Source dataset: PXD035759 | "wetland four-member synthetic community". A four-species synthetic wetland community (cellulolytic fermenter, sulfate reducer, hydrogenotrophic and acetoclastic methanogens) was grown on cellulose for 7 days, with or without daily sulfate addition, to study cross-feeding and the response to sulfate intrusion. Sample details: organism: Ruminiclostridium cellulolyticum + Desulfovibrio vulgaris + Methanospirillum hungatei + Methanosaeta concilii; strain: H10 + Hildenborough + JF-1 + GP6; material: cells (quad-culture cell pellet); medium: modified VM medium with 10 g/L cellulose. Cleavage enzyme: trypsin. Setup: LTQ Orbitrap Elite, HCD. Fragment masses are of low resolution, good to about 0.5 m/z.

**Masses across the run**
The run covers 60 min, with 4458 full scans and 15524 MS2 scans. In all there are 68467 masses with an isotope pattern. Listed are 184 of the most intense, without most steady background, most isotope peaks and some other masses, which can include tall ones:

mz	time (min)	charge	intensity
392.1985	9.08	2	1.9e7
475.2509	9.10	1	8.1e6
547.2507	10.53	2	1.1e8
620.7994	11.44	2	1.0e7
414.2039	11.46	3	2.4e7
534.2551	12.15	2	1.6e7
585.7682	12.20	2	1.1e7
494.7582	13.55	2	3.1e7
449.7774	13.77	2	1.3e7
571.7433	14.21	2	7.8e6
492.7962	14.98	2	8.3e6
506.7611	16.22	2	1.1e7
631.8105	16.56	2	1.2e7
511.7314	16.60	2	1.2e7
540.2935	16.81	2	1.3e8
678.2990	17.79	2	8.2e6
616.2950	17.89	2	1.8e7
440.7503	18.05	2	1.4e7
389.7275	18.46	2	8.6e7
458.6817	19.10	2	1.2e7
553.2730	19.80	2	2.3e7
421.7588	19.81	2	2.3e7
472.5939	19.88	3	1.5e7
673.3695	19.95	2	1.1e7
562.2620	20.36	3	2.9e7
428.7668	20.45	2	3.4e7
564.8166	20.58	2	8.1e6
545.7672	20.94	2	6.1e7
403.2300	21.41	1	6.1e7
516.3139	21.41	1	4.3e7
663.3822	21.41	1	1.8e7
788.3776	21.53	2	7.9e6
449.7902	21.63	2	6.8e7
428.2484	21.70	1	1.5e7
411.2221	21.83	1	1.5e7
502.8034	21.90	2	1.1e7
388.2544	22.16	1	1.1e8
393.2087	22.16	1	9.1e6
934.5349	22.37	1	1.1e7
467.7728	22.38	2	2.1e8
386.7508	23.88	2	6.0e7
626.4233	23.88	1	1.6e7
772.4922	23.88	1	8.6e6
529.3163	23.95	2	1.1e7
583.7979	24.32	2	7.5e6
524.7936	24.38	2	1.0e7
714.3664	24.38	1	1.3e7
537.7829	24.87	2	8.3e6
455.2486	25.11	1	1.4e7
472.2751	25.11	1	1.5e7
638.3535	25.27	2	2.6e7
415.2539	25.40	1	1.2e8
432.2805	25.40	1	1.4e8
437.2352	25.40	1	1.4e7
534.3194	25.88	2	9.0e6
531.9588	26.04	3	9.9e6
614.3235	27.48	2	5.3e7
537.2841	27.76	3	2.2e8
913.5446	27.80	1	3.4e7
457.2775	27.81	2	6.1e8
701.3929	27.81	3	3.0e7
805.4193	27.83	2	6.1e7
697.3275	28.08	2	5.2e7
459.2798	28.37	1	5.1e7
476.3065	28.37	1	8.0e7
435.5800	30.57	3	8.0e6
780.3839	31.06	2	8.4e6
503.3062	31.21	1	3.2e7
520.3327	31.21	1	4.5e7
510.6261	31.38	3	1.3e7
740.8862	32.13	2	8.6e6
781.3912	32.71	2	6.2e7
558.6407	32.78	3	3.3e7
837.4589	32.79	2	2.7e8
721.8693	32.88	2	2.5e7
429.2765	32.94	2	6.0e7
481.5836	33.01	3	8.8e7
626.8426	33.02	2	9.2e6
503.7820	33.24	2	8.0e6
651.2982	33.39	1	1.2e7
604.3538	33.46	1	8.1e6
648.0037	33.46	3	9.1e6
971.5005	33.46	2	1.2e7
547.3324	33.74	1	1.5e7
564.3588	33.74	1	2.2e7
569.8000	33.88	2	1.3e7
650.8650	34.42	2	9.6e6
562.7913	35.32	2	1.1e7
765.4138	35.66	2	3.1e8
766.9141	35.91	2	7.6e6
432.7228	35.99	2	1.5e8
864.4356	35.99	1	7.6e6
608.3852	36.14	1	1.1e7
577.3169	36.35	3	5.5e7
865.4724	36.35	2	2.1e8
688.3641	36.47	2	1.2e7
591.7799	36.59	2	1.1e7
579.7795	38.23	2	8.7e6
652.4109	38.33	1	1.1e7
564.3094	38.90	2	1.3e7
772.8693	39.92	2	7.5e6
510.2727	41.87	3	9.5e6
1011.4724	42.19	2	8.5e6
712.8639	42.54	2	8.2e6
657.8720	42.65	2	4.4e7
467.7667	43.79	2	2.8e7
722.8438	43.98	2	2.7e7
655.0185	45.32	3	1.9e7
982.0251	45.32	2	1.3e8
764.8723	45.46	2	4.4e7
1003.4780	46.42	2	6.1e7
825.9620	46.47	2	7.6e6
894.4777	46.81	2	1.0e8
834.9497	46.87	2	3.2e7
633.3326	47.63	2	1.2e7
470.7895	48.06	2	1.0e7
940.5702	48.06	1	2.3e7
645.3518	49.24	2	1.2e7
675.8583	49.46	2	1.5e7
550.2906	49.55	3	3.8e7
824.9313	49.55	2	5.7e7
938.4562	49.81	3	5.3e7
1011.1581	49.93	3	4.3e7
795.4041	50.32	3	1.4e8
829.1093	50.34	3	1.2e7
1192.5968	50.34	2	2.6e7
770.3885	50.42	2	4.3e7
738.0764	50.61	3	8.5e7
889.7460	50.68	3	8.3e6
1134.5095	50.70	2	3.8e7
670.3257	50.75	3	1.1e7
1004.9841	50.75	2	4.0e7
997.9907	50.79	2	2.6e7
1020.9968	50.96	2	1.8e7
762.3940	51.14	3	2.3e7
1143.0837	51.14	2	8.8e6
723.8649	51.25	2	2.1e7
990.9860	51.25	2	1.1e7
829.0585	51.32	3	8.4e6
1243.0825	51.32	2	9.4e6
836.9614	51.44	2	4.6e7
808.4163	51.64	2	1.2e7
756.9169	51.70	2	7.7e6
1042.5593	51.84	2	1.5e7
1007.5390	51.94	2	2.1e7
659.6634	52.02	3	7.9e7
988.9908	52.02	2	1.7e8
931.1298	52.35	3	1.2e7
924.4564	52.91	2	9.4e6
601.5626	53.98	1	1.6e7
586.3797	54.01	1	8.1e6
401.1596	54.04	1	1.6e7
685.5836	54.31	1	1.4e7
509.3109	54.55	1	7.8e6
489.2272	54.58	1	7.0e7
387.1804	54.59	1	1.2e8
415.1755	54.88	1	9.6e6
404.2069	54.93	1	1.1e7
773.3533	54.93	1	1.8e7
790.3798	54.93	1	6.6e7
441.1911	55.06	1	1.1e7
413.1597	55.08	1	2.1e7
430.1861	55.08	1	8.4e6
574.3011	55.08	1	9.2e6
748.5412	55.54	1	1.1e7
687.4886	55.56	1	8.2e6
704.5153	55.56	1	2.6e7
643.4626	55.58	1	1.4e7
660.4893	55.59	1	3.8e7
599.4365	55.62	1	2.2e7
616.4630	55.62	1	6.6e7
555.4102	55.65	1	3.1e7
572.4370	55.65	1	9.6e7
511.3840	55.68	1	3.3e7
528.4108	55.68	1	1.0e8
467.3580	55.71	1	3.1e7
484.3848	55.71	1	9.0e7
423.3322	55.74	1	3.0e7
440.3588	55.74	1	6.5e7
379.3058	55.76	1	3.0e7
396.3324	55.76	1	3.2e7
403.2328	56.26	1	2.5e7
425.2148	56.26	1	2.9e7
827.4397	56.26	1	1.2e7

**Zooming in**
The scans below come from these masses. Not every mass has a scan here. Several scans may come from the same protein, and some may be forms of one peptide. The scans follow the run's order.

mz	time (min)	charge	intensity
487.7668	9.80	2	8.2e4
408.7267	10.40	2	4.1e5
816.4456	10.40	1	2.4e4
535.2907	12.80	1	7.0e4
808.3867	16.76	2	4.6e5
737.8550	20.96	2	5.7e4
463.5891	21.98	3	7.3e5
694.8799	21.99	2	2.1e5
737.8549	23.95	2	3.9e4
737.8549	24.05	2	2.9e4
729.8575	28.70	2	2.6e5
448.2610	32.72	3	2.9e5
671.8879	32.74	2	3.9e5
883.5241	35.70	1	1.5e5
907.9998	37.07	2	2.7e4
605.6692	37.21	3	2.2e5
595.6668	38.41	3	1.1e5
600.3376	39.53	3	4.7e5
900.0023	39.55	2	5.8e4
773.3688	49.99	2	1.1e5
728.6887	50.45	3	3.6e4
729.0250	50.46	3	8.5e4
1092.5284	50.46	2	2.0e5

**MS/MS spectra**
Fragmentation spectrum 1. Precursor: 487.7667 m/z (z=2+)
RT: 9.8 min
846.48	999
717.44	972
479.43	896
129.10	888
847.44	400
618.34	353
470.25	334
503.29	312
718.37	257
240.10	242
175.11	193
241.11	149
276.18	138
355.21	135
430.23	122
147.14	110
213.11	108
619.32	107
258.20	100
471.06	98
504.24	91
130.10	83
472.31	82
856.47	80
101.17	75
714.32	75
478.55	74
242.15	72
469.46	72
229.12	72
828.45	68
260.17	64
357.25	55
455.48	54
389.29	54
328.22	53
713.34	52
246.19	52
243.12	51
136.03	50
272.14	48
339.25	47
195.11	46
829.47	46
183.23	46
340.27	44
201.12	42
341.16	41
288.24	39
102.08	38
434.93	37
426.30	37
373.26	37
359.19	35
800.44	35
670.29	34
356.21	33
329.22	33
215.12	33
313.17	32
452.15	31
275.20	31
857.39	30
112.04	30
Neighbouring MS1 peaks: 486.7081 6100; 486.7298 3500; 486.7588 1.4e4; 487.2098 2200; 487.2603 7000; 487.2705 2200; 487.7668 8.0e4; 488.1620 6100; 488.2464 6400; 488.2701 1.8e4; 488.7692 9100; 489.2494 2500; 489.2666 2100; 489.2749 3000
Peak labels:
* 101.17 = a1
* 175.11 = y1
* 240.10 = b2-H2O
* 258.20 = b2
* 288.24 = y2
* 339.25 = b3-H2O
* 357.25 = b3
* 389.29 = y3
* 472.31 = b4
* 503.29 = y4
* 504.24 = y4 13C
* 618.34 = y5
* 619.32 = y5 13C
* 670.29 = b6-NH3
* 717.44 = y6
* 718.37 = y6 13C
* 800.44 = b7
* 828.45 = y7-H2O
* 846.48 = y7
* 847.44 = y7 13C
Candidate sequences:
  KEVDNTIR (0.99)

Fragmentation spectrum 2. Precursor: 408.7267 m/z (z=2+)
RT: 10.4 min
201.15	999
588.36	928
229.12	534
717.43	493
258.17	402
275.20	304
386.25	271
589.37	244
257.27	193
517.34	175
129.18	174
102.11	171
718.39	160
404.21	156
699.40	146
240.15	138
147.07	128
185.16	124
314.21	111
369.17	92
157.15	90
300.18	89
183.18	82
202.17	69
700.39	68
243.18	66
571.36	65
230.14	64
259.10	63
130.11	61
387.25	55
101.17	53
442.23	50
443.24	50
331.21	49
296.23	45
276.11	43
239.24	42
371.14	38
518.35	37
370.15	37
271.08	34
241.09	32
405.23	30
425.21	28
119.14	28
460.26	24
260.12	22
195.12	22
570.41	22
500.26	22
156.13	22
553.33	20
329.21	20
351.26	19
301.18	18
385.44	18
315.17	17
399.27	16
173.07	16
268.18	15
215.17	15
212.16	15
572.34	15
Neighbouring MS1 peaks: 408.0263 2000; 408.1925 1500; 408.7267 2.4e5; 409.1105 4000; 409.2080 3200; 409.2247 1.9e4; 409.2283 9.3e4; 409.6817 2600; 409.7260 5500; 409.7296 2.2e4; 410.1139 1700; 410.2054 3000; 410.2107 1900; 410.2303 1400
Peak labels:
* 129.18 = y1-H2O
* 147.07 = y1
* 201.15 = a2
* 229.12 = b2
* 257.27 = y2-H2O
* 258.17 = y2-NH3
* 275.20 = y2
* 300.18 = b3
* 386.25 = y3-H2O
* 404.21 = y3
* 405.23 = y3 13C
* 500.26 = y4-NH3
* 517.34 = y4
* 518.35 = y4 13C
* 570.41 = y5-H2O
* 571.36 = y5-NH3
* 572.34 = y5-NH3 13C
* 588.36 = y5
* 589.37 = y5 13C
* 699.40 = y6-H2O
* 717.43 = y6
* 718.39 = y6 13C
Candidate sequences:
  VEALEQK (0.99)

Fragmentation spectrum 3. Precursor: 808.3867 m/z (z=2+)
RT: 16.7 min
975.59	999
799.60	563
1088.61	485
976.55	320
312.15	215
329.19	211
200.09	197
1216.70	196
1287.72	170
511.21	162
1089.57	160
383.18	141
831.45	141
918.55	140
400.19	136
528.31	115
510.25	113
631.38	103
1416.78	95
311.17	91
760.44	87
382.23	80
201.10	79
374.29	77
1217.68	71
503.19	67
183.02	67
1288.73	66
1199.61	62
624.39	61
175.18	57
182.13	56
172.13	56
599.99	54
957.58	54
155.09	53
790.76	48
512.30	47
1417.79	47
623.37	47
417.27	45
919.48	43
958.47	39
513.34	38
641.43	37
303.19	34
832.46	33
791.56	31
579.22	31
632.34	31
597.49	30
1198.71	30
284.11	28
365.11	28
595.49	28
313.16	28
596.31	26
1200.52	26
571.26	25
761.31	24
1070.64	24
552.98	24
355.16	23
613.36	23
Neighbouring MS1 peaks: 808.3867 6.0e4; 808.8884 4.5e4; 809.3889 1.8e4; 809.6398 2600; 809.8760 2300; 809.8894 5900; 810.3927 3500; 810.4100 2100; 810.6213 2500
Peak labels:
* 172.13 = a2
* 175.18 = y1
* 182.13 = b2-H2O
* 183.02 = b2-NH3
* 200.09 = b2
* 303.19 = y2
* 311.17 = b3-H2O
* 312.15 = b3-NH3
* 329.19 = b3
* 374.29 = y3
* 382.23 = b4-H2O
* 383.18 = b4-NH3
* 400.19 = b4
* 503.19 = y4
* 510.25 = b5-H2O
* 511.21 = b5-NH3
* 512.30 = b5-NH3 13C
* 528.31 = b5
* 623.37 = b6-H2O
* 624.39 = b6-NH3
* 631.38 = y5
* 632.34 = y5 13C
* 641.43 = b6
* 760.44 = y6
* 761.31 = y6 13C
* 799.60 = precursor-H2O^2+
* 831.45 = y7
* 832.46 = y7 13C
* 918.55 = y8
* 919.48 = y8 13C
* 975.59 = y9
* 976.55 = y9 13C
* 1070.64 = y10-H2O
* 1088.61 = y10
* 1089.57 = y10 13C
* 1198.71 = y11-H2O
* 1199.61 = y11-NH3
* 1200.52 = y11-NH3 13C
* 1216.70 = y11
* 1217.68 = y11 13C
* 1287.72 = y12
* 1288.73 = y12 13C
* 1416.78 = y13
* 1417.79 = y13 13C
Candidate sequences:
  QAEAQIGSAEQEAQR (0.99)

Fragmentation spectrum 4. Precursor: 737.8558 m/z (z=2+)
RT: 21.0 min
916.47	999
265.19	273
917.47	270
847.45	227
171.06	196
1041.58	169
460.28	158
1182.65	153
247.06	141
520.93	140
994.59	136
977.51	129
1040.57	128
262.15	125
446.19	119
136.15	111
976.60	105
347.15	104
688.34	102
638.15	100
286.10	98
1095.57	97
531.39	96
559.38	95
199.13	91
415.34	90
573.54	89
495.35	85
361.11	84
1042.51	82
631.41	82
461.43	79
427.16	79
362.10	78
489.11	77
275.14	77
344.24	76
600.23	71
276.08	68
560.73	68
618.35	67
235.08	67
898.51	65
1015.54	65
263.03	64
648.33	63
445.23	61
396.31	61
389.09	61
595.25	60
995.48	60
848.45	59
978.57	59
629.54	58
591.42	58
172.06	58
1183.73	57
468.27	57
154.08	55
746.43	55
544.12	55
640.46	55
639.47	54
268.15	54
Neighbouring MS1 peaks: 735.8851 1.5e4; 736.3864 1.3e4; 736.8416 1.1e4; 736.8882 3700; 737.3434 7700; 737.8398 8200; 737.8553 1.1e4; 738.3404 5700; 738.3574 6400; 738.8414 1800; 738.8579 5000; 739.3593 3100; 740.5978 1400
Peak labels:
* 154.08 = b2-NH3
* 171.06 = b2
* 262.15 = y2
* 389.09 = b4
* 460.28 = b5
* 531.39 = a6
* 559.38 = b6
* 631.41 = y6
* 688.34 = y7
* 898.51 = y9-H2O
* 916.47 = y9
* 917.47 = y9 13C
* 1015.54 = y10
* 1095.57 = b12-NH3
Candidate sequences:
  LGAM[+15.9949]AVPMGPGNTDK (0.99)

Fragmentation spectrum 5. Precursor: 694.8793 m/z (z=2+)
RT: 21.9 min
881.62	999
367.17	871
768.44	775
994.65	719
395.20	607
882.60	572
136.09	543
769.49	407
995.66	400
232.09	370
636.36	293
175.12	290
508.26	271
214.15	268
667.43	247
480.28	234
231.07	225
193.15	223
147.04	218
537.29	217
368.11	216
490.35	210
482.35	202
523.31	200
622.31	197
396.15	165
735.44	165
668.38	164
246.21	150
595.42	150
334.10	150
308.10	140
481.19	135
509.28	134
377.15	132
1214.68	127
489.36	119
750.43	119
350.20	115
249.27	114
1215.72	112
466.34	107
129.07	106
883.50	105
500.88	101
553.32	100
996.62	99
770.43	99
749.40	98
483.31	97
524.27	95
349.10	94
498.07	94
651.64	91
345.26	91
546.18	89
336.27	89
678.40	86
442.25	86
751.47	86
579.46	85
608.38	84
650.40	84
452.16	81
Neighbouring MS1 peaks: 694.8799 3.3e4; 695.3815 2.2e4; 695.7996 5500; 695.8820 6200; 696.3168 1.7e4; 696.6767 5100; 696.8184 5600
Peak labels:
* 129.07 = y1-H2O
* 136.09 = imm. Y
* 147.04 = a2 or y1
* 175.12 = b2
* 214.15 = b3-H2O
* 232.09 = b3
* 246.21 = y2
* 345.26 = y3
* 367.17 = a4
* 377.15 = b4-H2O
* 395.20 = b4
* 396.15 = b4 13C
* 480.28 = a5
* 482.35 = y4
* 490.35 = b5-H2O
* 498.07 = y9^2+
* 508.26 = b5
* 553.32 = y5
* 579.46 = y10^2+
* 650.40 = y6-NH3
* 651.64 = y12^2+
* 667.43 = y6
* 750.43 = y7-H2O
* 768.44 = y7
* 769.49 = y7 13C
* 881.62 = y8
* 882.60 = y8 13C
* 994.65 = y9
* 995.66 = y9 13C
* 1214.68 = y11
* 1215.72 = y11 13C
Candidate sequences:
  SSGYIITNAHVVK (0.99)

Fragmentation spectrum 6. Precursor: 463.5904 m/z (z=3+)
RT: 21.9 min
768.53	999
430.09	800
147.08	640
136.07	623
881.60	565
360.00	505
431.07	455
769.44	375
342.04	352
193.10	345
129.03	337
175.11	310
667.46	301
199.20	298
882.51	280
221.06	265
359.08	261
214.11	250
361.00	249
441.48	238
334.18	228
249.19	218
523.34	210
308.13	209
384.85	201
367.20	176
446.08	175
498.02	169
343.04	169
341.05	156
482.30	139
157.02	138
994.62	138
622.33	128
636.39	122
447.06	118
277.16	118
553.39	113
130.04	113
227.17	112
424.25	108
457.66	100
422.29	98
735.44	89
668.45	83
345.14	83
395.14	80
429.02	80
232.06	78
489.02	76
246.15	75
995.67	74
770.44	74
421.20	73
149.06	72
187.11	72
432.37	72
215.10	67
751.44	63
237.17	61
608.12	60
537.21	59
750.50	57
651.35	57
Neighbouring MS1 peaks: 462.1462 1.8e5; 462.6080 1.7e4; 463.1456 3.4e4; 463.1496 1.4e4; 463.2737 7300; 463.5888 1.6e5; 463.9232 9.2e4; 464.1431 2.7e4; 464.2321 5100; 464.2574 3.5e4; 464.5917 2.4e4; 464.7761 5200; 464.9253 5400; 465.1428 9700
Same neutral mass as scan 5, at another charge and at about the same time. Shared peaks include that scan's y4, y5, y6, y7, y8, y9, y9^2+ and y12^2+.
Peak labels:
* 136.07 = imm. Y
* 147.08 = y1
* 157.02 = b2-H2O
* 175.11 = b2
* 214.11 = b3-H2O
* 232.06 = b3
* 246.15 = y2
* 334.18 = y6^2+
* 367.20 = a4
* 384.85 = y7^2+
* 395.14 = b4
* 432.37 = y8-H2O^2+
* 441.48 = y8^2+
* 457.66 = precursor-H2O^3+
* 482.30 = y4
* 489.02 = y9-H2O^2+
* 498.02 = y9^2+
* 553.39 = y5
* 608.12 = y11^2+
* 622.33 = b12^2+
* 651.35 = y12^2+
* 667.46 = y6
* 668.45 = y6 13C
* 750.50 = y7-H2O
* 751.44 = y7-NH3
* 768.53 = y7
* 769.44 = y7 13C
* 881.60 = y8
* 882.51 = y8 13C
* 994.62 = y9
* 995.67 = y9 13C
Candidate sequences:
  SSGYIITNAHVVK (0.99)

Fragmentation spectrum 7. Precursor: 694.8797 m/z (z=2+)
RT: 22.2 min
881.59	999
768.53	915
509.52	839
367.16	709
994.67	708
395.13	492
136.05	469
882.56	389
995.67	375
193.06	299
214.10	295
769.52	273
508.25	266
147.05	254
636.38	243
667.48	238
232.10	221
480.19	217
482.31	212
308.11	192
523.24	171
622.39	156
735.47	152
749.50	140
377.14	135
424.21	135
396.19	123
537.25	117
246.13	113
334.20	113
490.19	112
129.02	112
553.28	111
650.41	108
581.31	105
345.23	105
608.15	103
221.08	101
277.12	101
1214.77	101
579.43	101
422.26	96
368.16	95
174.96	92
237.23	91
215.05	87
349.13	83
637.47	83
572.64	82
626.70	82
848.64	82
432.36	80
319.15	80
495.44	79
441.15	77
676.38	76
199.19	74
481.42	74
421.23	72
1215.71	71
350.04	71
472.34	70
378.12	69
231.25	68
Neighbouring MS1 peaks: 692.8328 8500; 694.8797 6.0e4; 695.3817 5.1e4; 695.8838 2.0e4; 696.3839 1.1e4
The same precursor as scan 5 and at about the same time. Recurring here: scan 5's y4, y5, y6, y7, y8, y9, y10^2+ and y11.
Peak labels:
* 129.02 = y1-H2O
* 136.05 = imm. Y
* 147.05 = y1 or a2
* 174.96 = b2
* 214.10 = b3-H2O
* 232.10 = b3
* 246.13 = y2
* 334.20 = y6^2+
* 345.23 = y3
* 367.16 = a4
* 377.14 = b4-H2O
* 395.13 = b4
* 396.19 = b4 13C
* 432.36 = y8-H2O^2+
* 441.15 = y8^2+
* 480.19 = a5
* 482.31 = y4
* 490.19 = b5-H2O
* 508.25 = b5
* 553.28 = y5
* 579.43 = y10^2+
* 608.15 = y11^2+
* 650.41 = y6-NH3
* 667.48 = y6
* 768.53 = y7
* 769.52 = y7 13C
* 881.59 = y8
* 882.56 = y8 13C
* 994.67 = y9
* 995.67 = y9 13C
* 1214.77 = y11
* 1215.71 = y11 13C
Candidate sequences:
  SSGYIITNAHVVK (0.99)

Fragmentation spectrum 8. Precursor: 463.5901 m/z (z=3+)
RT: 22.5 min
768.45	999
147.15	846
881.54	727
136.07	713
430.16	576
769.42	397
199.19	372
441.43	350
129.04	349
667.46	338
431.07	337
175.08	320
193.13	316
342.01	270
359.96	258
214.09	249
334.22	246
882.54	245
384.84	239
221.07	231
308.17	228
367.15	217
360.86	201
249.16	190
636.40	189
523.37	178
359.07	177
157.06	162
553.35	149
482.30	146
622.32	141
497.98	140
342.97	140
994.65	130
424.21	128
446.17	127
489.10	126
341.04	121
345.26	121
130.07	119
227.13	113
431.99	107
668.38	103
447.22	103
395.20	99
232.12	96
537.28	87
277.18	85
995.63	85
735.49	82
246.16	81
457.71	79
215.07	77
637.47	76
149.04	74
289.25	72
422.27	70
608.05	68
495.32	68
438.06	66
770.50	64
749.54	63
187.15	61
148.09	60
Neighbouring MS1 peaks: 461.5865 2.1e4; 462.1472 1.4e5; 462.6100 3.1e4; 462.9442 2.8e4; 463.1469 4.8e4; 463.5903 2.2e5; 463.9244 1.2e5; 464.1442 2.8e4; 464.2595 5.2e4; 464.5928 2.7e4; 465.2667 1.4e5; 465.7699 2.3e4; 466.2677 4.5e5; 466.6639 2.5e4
Same precursor as scan 6. Shared peaks include scan 6's y6^2+, y7, y7^2+, y8, y8^2+, y9, y9^2+ and y11^2+.
Peak labels:
* 129.04 = y1-H2O
* 136.07 = imm. Y
* 147.15 = y1
* 157.06 = b2-H2O
* 175.08 = b2
* 214.09 = b3-H2O
* 232.12 = b3
* 246.16 = y2
* 277.18 = y5^2+
* 334.22 = y6^2+
* 345.26 = y3
* 367.15 = a4
* 384.84 = y7^2+
* 395.20 = b4
* 441.43 = y8^2+
* 457.71 = precursor-H2O^3+
* 482.30 = y4
* 497.98 = y9^2+
* 553.35 = y5
* 608.05 = y11^2+
* 622.32 = b12^2+
* 667.46 = y6
* 668.38 = y6 13C
* 768.45 = y7
* 769.42 = y7 13C
* 881.54 = y8
* 882.54 = y8 13C
* 994.65 = y9
* 995.63 = y9 13C
Candidate sequences:
  SSGYIITNAHVVK (0.99)

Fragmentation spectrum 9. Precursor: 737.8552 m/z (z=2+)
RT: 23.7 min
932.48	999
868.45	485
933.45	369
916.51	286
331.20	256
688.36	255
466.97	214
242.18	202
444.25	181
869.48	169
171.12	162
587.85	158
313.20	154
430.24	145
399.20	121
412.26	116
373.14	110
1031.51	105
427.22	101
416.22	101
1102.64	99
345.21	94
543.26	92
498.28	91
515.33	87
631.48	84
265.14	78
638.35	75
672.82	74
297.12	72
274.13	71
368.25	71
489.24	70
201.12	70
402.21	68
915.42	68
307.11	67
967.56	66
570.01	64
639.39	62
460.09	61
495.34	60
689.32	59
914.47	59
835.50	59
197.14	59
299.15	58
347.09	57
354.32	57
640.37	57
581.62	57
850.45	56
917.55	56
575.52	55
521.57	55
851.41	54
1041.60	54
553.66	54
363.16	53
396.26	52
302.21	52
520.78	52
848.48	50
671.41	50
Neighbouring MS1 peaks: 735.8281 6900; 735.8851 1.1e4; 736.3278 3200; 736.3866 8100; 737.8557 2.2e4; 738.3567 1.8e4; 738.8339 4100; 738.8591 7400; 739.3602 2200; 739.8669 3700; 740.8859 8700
Same precursor as scan 4, but 3 min later. A modification may sit on another residue here, which would move the fragments between the two sites. The peaks in common include scan 4's b2, y6 and y7.
Peak labels:
* 171.12 = b2
* 242.18 = b3
* 345.21 = a4 or y3-H2O
* 363.16 = y3
* 373.14 = b4
* 416.22 = a5
* 427.22 = b5-NH3
* 444.25 = b5
* 466.97 = y9^2+
* 515.33 = a6
* 543.26 = b6
* 631.48 = y6
* 640.37 = b7
* 671.41 = y7-NH3
* 688.36 = y7
* 689.32 = y7 13C
* 835.50 = y8
* 914.47 = y9-H2O
* 915.42 = y9-NH3
* 932.48 = y9
* 933.45 = y9 13C
* 1031.51 = y10
* 1102.64 = y11
Candidate sequences:
  LGAMAVPM[+15.9949]GPGNTDK (0.99)

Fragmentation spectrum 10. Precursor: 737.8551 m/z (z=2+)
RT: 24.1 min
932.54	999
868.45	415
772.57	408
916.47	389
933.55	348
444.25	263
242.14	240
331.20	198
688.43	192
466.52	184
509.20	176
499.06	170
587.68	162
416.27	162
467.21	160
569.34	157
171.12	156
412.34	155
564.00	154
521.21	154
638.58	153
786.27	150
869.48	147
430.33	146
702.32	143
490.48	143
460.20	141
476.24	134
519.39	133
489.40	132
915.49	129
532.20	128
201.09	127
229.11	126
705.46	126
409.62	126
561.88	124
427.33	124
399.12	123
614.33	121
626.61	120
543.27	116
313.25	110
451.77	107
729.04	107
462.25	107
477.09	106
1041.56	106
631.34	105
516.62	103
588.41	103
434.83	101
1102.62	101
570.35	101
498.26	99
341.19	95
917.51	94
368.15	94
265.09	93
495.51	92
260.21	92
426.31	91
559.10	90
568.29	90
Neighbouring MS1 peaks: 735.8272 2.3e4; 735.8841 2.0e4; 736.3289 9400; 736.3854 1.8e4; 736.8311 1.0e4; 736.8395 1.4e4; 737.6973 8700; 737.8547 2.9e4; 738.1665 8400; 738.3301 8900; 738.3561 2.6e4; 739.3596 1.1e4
The same precursor as scan 9 and at about the same time. The peaks in common include scan 9's b2, b3, b5, b6, y6, y7, y9 and y11.
Peak labels:
* 171.12 = b2
* 242.14 = b3
* 416.27 = a5
* 426.31 = b5-H2O
* 444.25 = b5
* 460.20 = y4-NH3
* 543.27 = b6
* 614.33 = y6-NH3
* 631.34 = y6
* 688.43 = y7
* 729.04 = precursor-H2O^2+
* 932.54 = y9
* 933.55 = y9 13C
* 1102.62 = y11
Candidate sequences:
  LGAMAVPM[+15.9949]GPGNTDK (0.99)

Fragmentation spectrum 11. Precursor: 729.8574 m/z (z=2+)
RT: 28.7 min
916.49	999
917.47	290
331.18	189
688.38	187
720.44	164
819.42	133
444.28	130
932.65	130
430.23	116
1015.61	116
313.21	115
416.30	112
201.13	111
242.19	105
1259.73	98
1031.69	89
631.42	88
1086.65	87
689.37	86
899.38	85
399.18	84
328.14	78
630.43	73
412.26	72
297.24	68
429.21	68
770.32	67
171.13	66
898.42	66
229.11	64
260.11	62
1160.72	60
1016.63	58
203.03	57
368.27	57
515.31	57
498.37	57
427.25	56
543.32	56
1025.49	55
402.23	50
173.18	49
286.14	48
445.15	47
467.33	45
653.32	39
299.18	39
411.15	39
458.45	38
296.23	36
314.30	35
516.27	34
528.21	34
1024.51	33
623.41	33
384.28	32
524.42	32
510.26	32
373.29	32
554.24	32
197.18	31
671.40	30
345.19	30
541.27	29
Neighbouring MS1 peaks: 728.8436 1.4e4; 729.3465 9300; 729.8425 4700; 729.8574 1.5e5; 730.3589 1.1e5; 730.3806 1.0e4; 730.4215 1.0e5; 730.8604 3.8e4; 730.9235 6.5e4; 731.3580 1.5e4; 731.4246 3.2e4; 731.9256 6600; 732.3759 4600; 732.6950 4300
Compared with scan 10, the neutral mass is about 16.00 Da lighter. The peaks in common include scan 10's b2, b3, b5, b6, y6 and y7. Moved by the same mass: that scan's y9 to 916.49, y11 to 1086.65.
Peak labels:
* 171.13 = b2
* 242.19 = b3
* 373.29 = b4
* 416.30 = a5
* 444.28 = b5
* 445.15 = b5 13C
* 515.31 = a6
* 543.32 = b6
* 631.42 = y6
* 671.40 = y7-NH3
* 688.38 = y7
* 689.37 = y7 13C
* 819.42 = y8
* 898.42 = y9-H2O
* 899.38 = y9-NH3
* 916.49 = y9
* 917.47 = y9 13C
* 1015.61 = y10
* 1016.63 = y10 13C
* 1086.65 = y11
Candidate sequences:
  LGAMAVPMGPGNTDK (0.99)

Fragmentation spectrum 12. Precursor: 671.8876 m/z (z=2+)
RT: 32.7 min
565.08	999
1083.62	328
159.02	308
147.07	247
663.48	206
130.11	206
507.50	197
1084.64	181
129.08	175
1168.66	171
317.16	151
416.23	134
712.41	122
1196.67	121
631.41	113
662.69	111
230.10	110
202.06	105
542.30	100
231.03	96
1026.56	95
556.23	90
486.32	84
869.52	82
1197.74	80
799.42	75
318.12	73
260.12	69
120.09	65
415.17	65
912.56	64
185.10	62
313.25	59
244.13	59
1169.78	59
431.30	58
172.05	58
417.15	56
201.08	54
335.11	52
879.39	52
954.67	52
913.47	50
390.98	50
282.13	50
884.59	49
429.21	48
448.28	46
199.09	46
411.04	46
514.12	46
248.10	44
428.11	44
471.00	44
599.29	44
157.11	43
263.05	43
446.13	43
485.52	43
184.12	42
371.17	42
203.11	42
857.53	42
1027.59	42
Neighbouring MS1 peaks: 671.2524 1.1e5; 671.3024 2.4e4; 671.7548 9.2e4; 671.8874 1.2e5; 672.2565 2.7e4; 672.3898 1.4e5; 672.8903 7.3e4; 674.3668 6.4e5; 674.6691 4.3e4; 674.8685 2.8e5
Peak labels:
* 129.08 = y1-H2O
* 130.11 = y1-NH3
* 147.07 = y1
* 260.12 = y2
* 317.16 = y3
* 431.30 = y4
* 486.32 = b4
* 507.50 = y9^2+
* 542.30 = b10^2+
* 565.08 = y10^2+
* 599.29 = b5
* 631.41 = y6
* 662.69 = precursor-H2O^2+
* 712.41 = b6
* 799.42 = b7
* 857.53 = y8
* 884.59 = a8
* 912.56 = b8
* 1026.56 = b9
* 1027.59 = b9 13C
* 1083.62 = b10
* 1084.64 = b10 13C
* 1168.66 = a11
* 1196.67 = b11
* 1197.74 = b11 13C
Candidate sequences:
  VDDRLISINGIK (0.99)

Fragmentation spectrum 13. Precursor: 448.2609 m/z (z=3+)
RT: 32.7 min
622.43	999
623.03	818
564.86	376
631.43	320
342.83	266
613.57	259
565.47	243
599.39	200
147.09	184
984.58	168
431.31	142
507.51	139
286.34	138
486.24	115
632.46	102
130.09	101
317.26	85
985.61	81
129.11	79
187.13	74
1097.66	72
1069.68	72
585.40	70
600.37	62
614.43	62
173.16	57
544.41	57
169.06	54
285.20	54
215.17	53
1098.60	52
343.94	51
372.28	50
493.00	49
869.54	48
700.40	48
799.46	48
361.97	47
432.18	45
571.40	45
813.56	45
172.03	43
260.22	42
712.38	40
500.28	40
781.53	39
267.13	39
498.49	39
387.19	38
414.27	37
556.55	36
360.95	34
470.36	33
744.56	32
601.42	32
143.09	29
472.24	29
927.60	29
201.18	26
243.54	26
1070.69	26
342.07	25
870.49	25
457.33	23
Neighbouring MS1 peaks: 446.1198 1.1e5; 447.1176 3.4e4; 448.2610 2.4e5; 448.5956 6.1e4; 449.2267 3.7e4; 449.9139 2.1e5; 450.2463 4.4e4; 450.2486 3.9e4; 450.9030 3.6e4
The same neutral mass as scan 12, in a different charge state and at about the same time. The peaks in common include scan 12's b7, y1, y2, y3, y4, y6, y9^2+ and y10^2+.
Peak labels:
* 129.11 = y1-H2O
* 130.09 = y1-NH3
* 147.09 = y1
* 187.13 = a2
* 215.17 = b2
* 260.22 = y2
* 317.26 = y3
* 414.27 = y4-NH3
* 431.31 = y4
* 432.18 = y4 13C
* 486.24 = b4
* 507.51 = y9^2+
* 544.41 = y5
* 564.86 = y10^2+
* 571.40 = a5
* 599.39 = b5
* 600.37 = b5 13C
* 613.57 = y11-H2O^2+
* 622.43 = y11^2+
* 631.43 = y6
* 632.46 = y6 13C
* 712.38 = b6
* 744.56 = y7
* 799.46 = b7
Candidate sequences:
  VDDRLISINGIK (0.99)

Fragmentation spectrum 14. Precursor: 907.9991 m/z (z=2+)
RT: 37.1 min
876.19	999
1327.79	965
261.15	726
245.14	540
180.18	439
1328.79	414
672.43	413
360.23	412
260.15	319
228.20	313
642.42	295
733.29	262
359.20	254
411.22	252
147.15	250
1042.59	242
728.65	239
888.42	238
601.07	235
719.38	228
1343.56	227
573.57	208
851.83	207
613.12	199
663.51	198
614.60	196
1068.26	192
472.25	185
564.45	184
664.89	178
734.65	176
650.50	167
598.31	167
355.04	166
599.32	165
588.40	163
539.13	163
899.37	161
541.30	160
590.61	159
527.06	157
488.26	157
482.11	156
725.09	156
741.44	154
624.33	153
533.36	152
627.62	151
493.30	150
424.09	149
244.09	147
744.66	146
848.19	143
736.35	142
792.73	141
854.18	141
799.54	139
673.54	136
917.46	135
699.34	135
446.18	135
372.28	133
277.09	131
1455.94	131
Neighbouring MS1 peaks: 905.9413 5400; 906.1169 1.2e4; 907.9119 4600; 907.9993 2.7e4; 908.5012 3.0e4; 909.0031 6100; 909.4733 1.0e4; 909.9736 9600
Peak labels:
* 147.15 = y1
* 260.15 = y2
* 261.15 = b2
* 359.20 = y3
* 360.23 = b3
* 472.25 = y4
* 488.26 = b4
* 564.45 = b10^2+
* 672.43 = b12^2+ or a6
* 728.65 = y13^2+
* 799.54 = b7
* 917.46 = y8
* 1327.79 = y12
* 1328.79 = y12 13C
* 1343.56 = b12
* 1455.94 = y13
Candidate sequences:
  IM[+15.9949]VKPDVVNDTDIVLK (0.99)

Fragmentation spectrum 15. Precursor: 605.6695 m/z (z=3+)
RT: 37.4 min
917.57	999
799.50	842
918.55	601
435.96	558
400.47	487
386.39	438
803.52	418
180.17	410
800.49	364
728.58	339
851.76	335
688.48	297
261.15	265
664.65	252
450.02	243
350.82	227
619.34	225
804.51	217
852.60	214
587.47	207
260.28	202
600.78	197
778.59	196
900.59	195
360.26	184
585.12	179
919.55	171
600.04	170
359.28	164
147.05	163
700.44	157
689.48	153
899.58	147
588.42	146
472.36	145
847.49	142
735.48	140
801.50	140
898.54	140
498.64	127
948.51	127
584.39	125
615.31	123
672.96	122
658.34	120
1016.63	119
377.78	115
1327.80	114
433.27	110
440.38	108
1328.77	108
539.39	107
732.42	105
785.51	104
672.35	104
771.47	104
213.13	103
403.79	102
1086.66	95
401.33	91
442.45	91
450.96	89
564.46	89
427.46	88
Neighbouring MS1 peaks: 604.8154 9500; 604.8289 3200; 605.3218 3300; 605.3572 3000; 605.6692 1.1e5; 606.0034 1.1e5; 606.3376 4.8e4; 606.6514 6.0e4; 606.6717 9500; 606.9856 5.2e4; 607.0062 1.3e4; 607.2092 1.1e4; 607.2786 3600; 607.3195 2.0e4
The same neutral mass as scan 14, in a different charge state and at about the same time. Shared peaks include that scan's b10^2+, y1, y2, y3, y4, y8, y12 and y13^2+.
Peak labels:
* 147.05 = y1
* 180.17 = y3^2+
* 260.28 = y2
* 261.15 = b2
* 350.82 = b6^2+
* 359.28 = y3
* 360.26 = b3
* 400.47 = b7^2+
* 450.02 = b8^2+
* 472.36 = y4
* 564.46 = b10^2+
* 587.47 = y5
* 600.04 = precursor-H2O^3+
* 664.65 = y12^2+
* 672.35 = b12^2+
* 688.48 = y6
* 689.48 = y6 13C
* 700.44 = b6
* 728.58 = y13^2+
* 771.47 = a7
* 785.51 = y7-H2O
* 799.50 = b7
* 800.49 = b7 13C
* 803.52 = y7
* 804.51 = y7 13C
* 851.76 = y15^2+
* 898.54 = b8
* 899.58 = y8-H2O
* 917.57 = y8
* 918.55 = y8 13C
* 1016.63 = y9
* 1327.80 = y12
* 1328.77 = y12 13C
Candidate sequences:
  IM[+15.9949]VKPDVVNDTDIVLK (0.99)

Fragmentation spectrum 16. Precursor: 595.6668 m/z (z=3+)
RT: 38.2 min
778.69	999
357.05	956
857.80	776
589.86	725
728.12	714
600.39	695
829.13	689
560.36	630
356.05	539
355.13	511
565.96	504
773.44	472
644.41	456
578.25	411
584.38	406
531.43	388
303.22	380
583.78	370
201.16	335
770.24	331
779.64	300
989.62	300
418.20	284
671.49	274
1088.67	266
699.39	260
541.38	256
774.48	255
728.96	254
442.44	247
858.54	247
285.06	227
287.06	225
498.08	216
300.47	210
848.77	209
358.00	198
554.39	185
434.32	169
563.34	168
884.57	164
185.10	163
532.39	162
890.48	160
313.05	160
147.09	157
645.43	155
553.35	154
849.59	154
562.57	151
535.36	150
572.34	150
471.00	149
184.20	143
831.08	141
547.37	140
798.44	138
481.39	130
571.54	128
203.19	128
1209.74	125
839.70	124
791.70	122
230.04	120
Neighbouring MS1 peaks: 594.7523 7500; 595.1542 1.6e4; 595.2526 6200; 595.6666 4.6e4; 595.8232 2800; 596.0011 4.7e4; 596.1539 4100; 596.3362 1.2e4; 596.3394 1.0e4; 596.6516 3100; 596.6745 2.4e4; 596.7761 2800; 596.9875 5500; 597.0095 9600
Peak labels:
* 147.09 = y1
* 230.04 = b3
* 303.22 = y3
* 418.20 = y4
* 531.43 = y5
* 532.39 = y5 13C
* 571.54 = b11^2+
* 572.34 = a6 or y16^3+
* 589.86 = precursor-H2O^3+
* 600.39 = b6
* 644.41 = y6
* 645.43 = y6 13C
* 671.49 = y12^2+
* 728.12 = y13^2+
* 770.24 = b15^2+
* 773.44 = y7
* 774.48 = y7 13C
* 778.69 = y14^2+
* 829.13 = y15^2+
* 857.80 = y16^2+
* 884.57 = b9
Candidate sequences:
  AGTTLRINGQELIDGVK (0.99)

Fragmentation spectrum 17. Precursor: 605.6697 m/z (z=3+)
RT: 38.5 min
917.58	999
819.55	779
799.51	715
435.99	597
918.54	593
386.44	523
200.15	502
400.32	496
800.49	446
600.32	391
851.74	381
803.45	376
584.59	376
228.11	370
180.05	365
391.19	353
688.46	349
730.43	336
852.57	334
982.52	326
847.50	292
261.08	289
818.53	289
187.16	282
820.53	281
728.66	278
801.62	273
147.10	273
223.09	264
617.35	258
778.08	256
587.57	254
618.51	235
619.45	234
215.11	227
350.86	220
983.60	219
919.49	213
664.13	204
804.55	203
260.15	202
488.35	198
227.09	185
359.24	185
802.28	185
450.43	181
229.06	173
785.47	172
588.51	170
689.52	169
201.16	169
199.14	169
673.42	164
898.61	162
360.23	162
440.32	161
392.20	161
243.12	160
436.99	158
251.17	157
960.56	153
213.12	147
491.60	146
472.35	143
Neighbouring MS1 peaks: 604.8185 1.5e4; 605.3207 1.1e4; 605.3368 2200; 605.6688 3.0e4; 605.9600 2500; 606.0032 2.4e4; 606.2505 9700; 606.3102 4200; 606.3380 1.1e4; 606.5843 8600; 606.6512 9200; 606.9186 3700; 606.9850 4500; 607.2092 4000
The same precursor as scan 15. Recurring here: scan 15's y2, y3, y4, y6, y7, y8, y13^2+ and y15^2+.
Peak labels:
* 147.10 = y1
* 243.12 = b2-H2O or y2-NH3
* 260.15 = y2
* 261.08 = b2
* 350.86 = b6^2+
* 359.24 = y3
* 400.32 = b7^2+
* 472.35 = y4
* 488.35 = b4
* 688.46 = y6
* 689.52 = y6 13C
* 728.66 = y13^2+
* 778.08 = y14^2+
* 785.47 = y7-H2O
* 799.51 = b7
* 800.49 = b7 13C
* 803.45 = y7
* 804.55 = y7 13C
* 851.74 = y15^2+
* 898.61 = b8
* 917.58 = y8
* 918.54 = y8 13C
Candidate sequences:
  IM[+15.9949]VKPDVVNDTDIVLK (0.99)

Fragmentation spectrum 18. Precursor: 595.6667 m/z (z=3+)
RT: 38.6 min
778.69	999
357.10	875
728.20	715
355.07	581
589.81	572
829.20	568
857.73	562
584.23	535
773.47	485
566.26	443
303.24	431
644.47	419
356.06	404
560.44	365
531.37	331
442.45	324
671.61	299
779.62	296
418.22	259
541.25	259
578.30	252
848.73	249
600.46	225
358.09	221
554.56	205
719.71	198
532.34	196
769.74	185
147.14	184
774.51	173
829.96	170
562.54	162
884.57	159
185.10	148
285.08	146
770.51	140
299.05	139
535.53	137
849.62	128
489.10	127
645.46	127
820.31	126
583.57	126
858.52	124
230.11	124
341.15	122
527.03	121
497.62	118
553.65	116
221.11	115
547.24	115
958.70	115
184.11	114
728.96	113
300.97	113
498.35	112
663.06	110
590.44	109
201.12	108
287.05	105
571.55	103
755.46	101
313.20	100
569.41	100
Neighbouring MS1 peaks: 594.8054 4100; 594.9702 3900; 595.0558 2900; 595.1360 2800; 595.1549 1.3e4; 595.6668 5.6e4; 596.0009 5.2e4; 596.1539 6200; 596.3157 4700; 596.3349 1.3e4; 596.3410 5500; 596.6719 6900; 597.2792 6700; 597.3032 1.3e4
Same precursor as scan 16 and at about the same time. Recurring here: that scan's y5, y6, y7, y12^2+, y13^2+, y14^2+, y15^2+ and y16^2+.
Peak labels:
* 147.14 = y1
* 230.11 = b3
* 300.97 = b6^2+
* 303.24 = y3
* 313.20 = b4-H2O
* 418.22 = y4
* 531.37 = y5
* 571.55 = b11^2+
* 589.81 = precursor-H2O^3+
* 600.46 = b6
* 644.47 = y6
* 645.46 = y6 13C
* 671.61 = y12^2+
* 728.20 = y13^2+
* 755.46 = y7-H2O
* 773.47 = y7
* 774.51 = y7 13C
* 778.69 = y14^2+
* 829.20 = y15^2+
* 857.73 = y16^2+
* 884.57 = b9
* 958.70 = y9
Candidate sequences:
  AGTTLRINGQELIDGVK (0.99)

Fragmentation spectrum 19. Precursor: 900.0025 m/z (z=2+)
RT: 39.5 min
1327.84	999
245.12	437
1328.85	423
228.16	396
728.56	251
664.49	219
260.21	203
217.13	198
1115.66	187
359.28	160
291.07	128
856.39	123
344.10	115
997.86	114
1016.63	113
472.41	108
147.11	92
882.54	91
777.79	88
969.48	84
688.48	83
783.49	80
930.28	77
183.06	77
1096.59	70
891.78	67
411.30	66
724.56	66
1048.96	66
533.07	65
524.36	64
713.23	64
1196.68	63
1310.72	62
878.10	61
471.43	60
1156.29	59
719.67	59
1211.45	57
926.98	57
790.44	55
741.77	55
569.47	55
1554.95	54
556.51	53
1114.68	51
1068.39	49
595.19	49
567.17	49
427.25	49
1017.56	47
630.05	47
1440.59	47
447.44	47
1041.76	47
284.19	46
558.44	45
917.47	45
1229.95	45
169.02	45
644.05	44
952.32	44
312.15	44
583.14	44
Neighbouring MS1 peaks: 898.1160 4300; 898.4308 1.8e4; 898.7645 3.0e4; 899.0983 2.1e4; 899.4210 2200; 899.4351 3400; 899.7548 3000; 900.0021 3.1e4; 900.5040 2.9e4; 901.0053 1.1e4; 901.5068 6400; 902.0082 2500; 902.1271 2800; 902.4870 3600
Relative to scan 14, the neutral mass is about 15.99 Da lighter. The peaks in common include scan 14's y1, y2, y3, y8, y12 and y13^2+. Moved by the same mass: that scan's b2 to 245.12, b3 to 344.10, b7 to 783.49.
Peak labels:
* 147.11 = y1
* 217.13 = a2
* 245.12 = b2
* 260.21 = y2
* 344.10 = b3
* 359.28 = y3
* 472.41 = y4 or b4
* 558.44 = y10^2+
* 664.49 = y12^2+ or b12^2+
* 688.48 = y6
* 728.56 = y13^2+
* 777.79 = y14^2+
* 783.49 = b7
* 882.54 = b8
* 917.47 = y8
* 1016.63 = y9
* 1017.56 = y9 13C
* 1115.66 = y10
* 1327.84 = y12
* 1328.85 = y12 13C
* 1554.95 = y14
Candidate sequences:
  IMVKPDVVNDTDIVLK (0.99)

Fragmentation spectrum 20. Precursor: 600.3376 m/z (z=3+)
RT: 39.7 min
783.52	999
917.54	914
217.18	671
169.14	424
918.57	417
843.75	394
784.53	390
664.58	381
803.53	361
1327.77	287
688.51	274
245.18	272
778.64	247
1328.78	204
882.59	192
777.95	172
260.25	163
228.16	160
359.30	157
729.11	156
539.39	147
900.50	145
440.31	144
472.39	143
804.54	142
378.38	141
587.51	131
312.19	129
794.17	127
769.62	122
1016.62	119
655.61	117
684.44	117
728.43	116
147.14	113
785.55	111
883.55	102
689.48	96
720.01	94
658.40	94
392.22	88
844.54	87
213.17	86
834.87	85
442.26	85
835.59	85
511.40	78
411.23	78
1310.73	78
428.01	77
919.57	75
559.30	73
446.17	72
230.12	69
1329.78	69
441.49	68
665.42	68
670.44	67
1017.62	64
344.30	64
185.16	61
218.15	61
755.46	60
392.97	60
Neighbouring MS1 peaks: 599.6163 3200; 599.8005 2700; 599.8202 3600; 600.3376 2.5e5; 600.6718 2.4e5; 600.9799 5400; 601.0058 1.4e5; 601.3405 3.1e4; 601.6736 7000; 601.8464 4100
The same neutral mass as scan 19, at another charge and at about the same time. Shared peaks include that scan's y1, y2, y3, y6, y8, y9, y13^2+ and y14^2+.
Peak labels:
* 147.14 = y1
* 217.18 = a2
* 245.18 = b2
* 260.25 = y2
* 344.30 = b3
* 359.30 = y3
* 392.22 = b7^2+
* 472.39 = y4 or b4
* 587.51 = y5
* 655.61 = b12-H2O^2+ or y12-H2O^2+
* 664.58 = y12^2+ or b12^2+
* 670.44 = y6-H2O
* 684.44 = b6
* 688.51 = y6
* 689.48 = y6 13C
* 728.43 = y13^2+
* 755.46 = a7
* 777.95 = y14^2+
* 783.52 = b7
* 784.53 = b7 13C
* 803.53 = y7
* 804.54 = y7 13C
* 843.75 = y15^2+
* 882.59 = b8
* 883.55 = b8 13C
* 900.50 = y8-NH3
* 917.54 = y8
* 918.57 = y8 13C
* 1016.62 = y9
* 1017.62 = y9 13C
* 1327.77 = y12 or b12
Candidate sequences:
  IMVKPDVVNDTDIVLK (0.99)

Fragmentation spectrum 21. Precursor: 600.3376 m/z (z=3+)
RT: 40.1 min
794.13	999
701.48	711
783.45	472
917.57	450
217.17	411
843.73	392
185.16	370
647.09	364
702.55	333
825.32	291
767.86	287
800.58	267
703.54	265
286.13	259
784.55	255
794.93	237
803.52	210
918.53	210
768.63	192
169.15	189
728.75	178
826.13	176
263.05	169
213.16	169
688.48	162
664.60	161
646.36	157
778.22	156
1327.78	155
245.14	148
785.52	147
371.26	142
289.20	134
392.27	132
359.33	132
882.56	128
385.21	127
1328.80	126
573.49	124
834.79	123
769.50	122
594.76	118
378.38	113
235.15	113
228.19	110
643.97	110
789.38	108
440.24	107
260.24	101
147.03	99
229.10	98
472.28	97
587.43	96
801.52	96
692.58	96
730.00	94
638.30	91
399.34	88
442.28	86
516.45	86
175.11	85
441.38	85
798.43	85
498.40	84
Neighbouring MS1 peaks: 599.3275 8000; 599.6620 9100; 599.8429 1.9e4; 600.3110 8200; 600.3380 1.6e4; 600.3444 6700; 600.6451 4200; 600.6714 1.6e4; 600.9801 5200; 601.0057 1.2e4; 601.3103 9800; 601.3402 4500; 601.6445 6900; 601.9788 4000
The same precursor as scan 20 and at about the same time. Shared peaks include that scan's y3, y5, y6, y7, y8, y13^2+, y14^2+ and y15^2+.
Peak labels:
* 147.03 = y1
* 217.17 = a2
* 245.14 = b2
* 260.24 = y2
* 359.33 = y3
* 392.27 = b7^2+
* 472.28 = b4 or y4
* 587.43 = y5
* 594.76 = precursor-H2O^3+
* 664.60 = y12^2+ or b12^2+
* 688.48 = y6
* 728.75 = y13^2+
* 778.22 = y14^2+
* 783.45 = b7
* 784.55 = b7 13C
* 803.52 = y7
* 843.73 = y15^2+
* 882.56 = b8
* 917.57 = y8
* 918.53 = y8 13C
* 1327.78 = y12 or b12
Candidate sequences:
  IMVKPDVVNDTDIVLK (0.99)

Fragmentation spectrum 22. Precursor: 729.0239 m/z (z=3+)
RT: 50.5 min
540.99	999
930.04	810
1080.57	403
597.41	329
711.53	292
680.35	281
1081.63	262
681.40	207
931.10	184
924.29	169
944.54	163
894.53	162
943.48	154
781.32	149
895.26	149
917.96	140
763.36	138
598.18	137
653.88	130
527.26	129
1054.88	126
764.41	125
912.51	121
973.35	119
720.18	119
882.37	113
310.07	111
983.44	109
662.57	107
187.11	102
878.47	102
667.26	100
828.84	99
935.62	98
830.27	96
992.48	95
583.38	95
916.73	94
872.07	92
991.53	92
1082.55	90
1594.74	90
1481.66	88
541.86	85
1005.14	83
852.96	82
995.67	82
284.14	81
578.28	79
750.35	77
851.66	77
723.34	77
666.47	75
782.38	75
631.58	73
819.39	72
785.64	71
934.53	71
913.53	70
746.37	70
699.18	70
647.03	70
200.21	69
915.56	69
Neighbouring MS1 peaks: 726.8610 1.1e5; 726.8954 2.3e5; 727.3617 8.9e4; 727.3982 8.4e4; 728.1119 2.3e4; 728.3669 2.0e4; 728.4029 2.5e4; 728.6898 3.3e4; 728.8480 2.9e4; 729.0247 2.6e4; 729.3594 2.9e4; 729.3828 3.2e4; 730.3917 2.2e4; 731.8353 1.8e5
Peak labels:
* 187.11 = b2
* 200.21 = y2-H2O
* 540.99 = y10^2+
* 597.41 = y11^2+
* 653.88 = y12^2+
* 666.47 = y6
* 680.35 = b7
* 763.36 = b8-H2O
* 781.32 = b8
* 782.38 = b8 13C
* 878.47 = b9
* 894.53 = y8-H2O
* 912.51 = y8
* 913.53 = y8 13C
* 934.53 = b18^2+
* 983.44 = y9
* 991.53 = b10
* 1080.57 = y10
* 1081.63 = y10 13C
Candidate sequences:
  ADGSEYGTPLLPADMYSVVAK isolated at M+1 (0.90)

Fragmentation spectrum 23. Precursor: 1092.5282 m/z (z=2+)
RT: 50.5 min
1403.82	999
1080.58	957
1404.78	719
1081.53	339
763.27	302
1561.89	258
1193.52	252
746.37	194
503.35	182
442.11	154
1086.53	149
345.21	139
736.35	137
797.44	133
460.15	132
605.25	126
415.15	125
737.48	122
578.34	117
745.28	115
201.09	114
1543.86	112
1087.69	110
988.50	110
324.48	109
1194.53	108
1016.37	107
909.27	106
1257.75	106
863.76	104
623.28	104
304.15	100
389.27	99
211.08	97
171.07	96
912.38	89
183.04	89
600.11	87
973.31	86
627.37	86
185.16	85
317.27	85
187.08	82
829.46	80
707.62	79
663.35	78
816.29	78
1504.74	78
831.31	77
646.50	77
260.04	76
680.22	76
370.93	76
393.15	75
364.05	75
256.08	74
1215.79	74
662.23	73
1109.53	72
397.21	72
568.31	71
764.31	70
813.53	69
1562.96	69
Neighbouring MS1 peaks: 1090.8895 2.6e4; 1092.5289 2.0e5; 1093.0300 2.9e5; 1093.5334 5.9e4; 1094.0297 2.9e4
Peak labels:
* 187.08 = b2
* 201.09 = y2-NH3
* 317.27 = y3
* 442.11 = b5-H2O
* 460.15 = b5
* 503.35 = y5
* 605.25 = b6-H2O
* 623.28 = b6
* 662.23 = b7-H2O
* 663.35 = b7-NH3
* 680.22 = b7
* 763.27 = b8-H2O
* 797.44 = y7
* 912.38 = y8
* 1080.58 = y10
* 1081.53 = y10 13C
* 1086.53 = b11-H2O
* 1087.69 = b11-H2O 13C
* 1193.52 = y11
* 1194.53 = y11 13C
* 1403.82 = y13
* 1404.78 = y13 13C
* 1504.74 = y14
* 1543.86 = y15-H2O
* 1561.89 = y15
* 1562.96 = y15 13C
Candidate sequences:
  ADGSEYGTPLLPADMYSVVAK (0.99)

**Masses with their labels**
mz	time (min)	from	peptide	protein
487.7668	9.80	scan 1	KEVDNTIR	rny
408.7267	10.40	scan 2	VEALEQK	rny
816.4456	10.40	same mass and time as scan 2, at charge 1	VEALEQK	rny
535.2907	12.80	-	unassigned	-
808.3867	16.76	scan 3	QAEAQIGSAEQEAQR	rny
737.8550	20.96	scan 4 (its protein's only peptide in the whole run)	LGAM[+15.9949]AVPMGPGNTDK	Phenylacetate-coenzyme A ligase (B8I1E8) (rests on one peptide)
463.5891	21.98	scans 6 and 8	SSGYIITNAHVVK	Peptidase S1 and S6 chymotrypsin/Hap (B8I3E3)
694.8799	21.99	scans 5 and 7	SSGYIITNAHVVK	Peptidase S1 and S6 chymotrypsin/Hap (B8I3E3)
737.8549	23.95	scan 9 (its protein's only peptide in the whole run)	LGAMAVPM[+15.9949]GPGNTDK	Phenylacetate-coenzyme A ligase (B8I1E8) (rests on one peptide)
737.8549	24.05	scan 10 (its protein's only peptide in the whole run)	LGAMAVPM[+15.9949]GPGNTDK	Phenylacetate-coenzyme A ligase (B8I1E8) (rests on one peptide)
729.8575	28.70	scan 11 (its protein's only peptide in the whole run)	LGAMAVPMGPGNTDK	Phenylacetate-coenzyme A ligase (B8I1E8) (rests on one peptide)
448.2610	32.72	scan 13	VDDRLISINGIK	Peptidase S1 and S6 chymotrypsin/Hap (B8I3E3)
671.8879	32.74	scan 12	VDDRLISINGIK	Peptidase S1 and S6 chymotrypsin/Hap (B8I3E3)
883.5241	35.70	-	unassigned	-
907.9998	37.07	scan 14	IM[+15.9949]VKPDVVNDTDIVLK	rny
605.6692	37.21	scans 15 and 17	IM[+15.9949]VKPDVVNDTDIVLK	rny
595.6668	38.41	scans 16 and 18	AGTTLRINGQELIDGVK	Peptidase S1 and S6 chymotrypsin/Hap (B8I3E3)
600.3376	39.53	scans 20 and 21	IMVKPDVVNDTDIVLK	rny
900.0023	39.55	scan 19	IMVKPDVVNDTDIVLK	rny
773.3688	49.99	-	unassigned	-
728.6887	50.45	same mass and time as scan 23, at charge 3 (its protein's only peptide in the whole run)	ADGSEYGTPLLPADMYSVVAK	Radical SAM domain protein (B8I5F0) (rests on one peptide)
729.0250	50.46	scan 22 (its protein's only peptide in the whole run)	ADGSEYGTPLLPADMYSVVAK isolated at M+1	Radical SAM domain protein (B8I5F0) (rests on one peptide)
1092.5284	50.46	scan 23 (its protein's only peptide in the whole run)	ADGSEYGTPLLPADMYSVVAK	Radical SAM domain protein (B8I5F0) (rests on one peptide)

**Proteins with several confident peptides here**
- Scans 1, 2, 3, 14, 15, 17, 19, 20 and 21: 4 peptides of Ribonuclease Y (rny, B8I762). These scans cover residues 37-51, 111-117, 295-302 and 474-489 of its 522 residues.
- Scans 5, 6, 7, 8, 12, 13, 16 and 18: 3 peptides of Peptidase S1 and S6 chymotrypsin/Hap (Ccel_1938, B8I3E3). These scans cover residues 26-42, 121-133 and 326-337 of its 377 residues.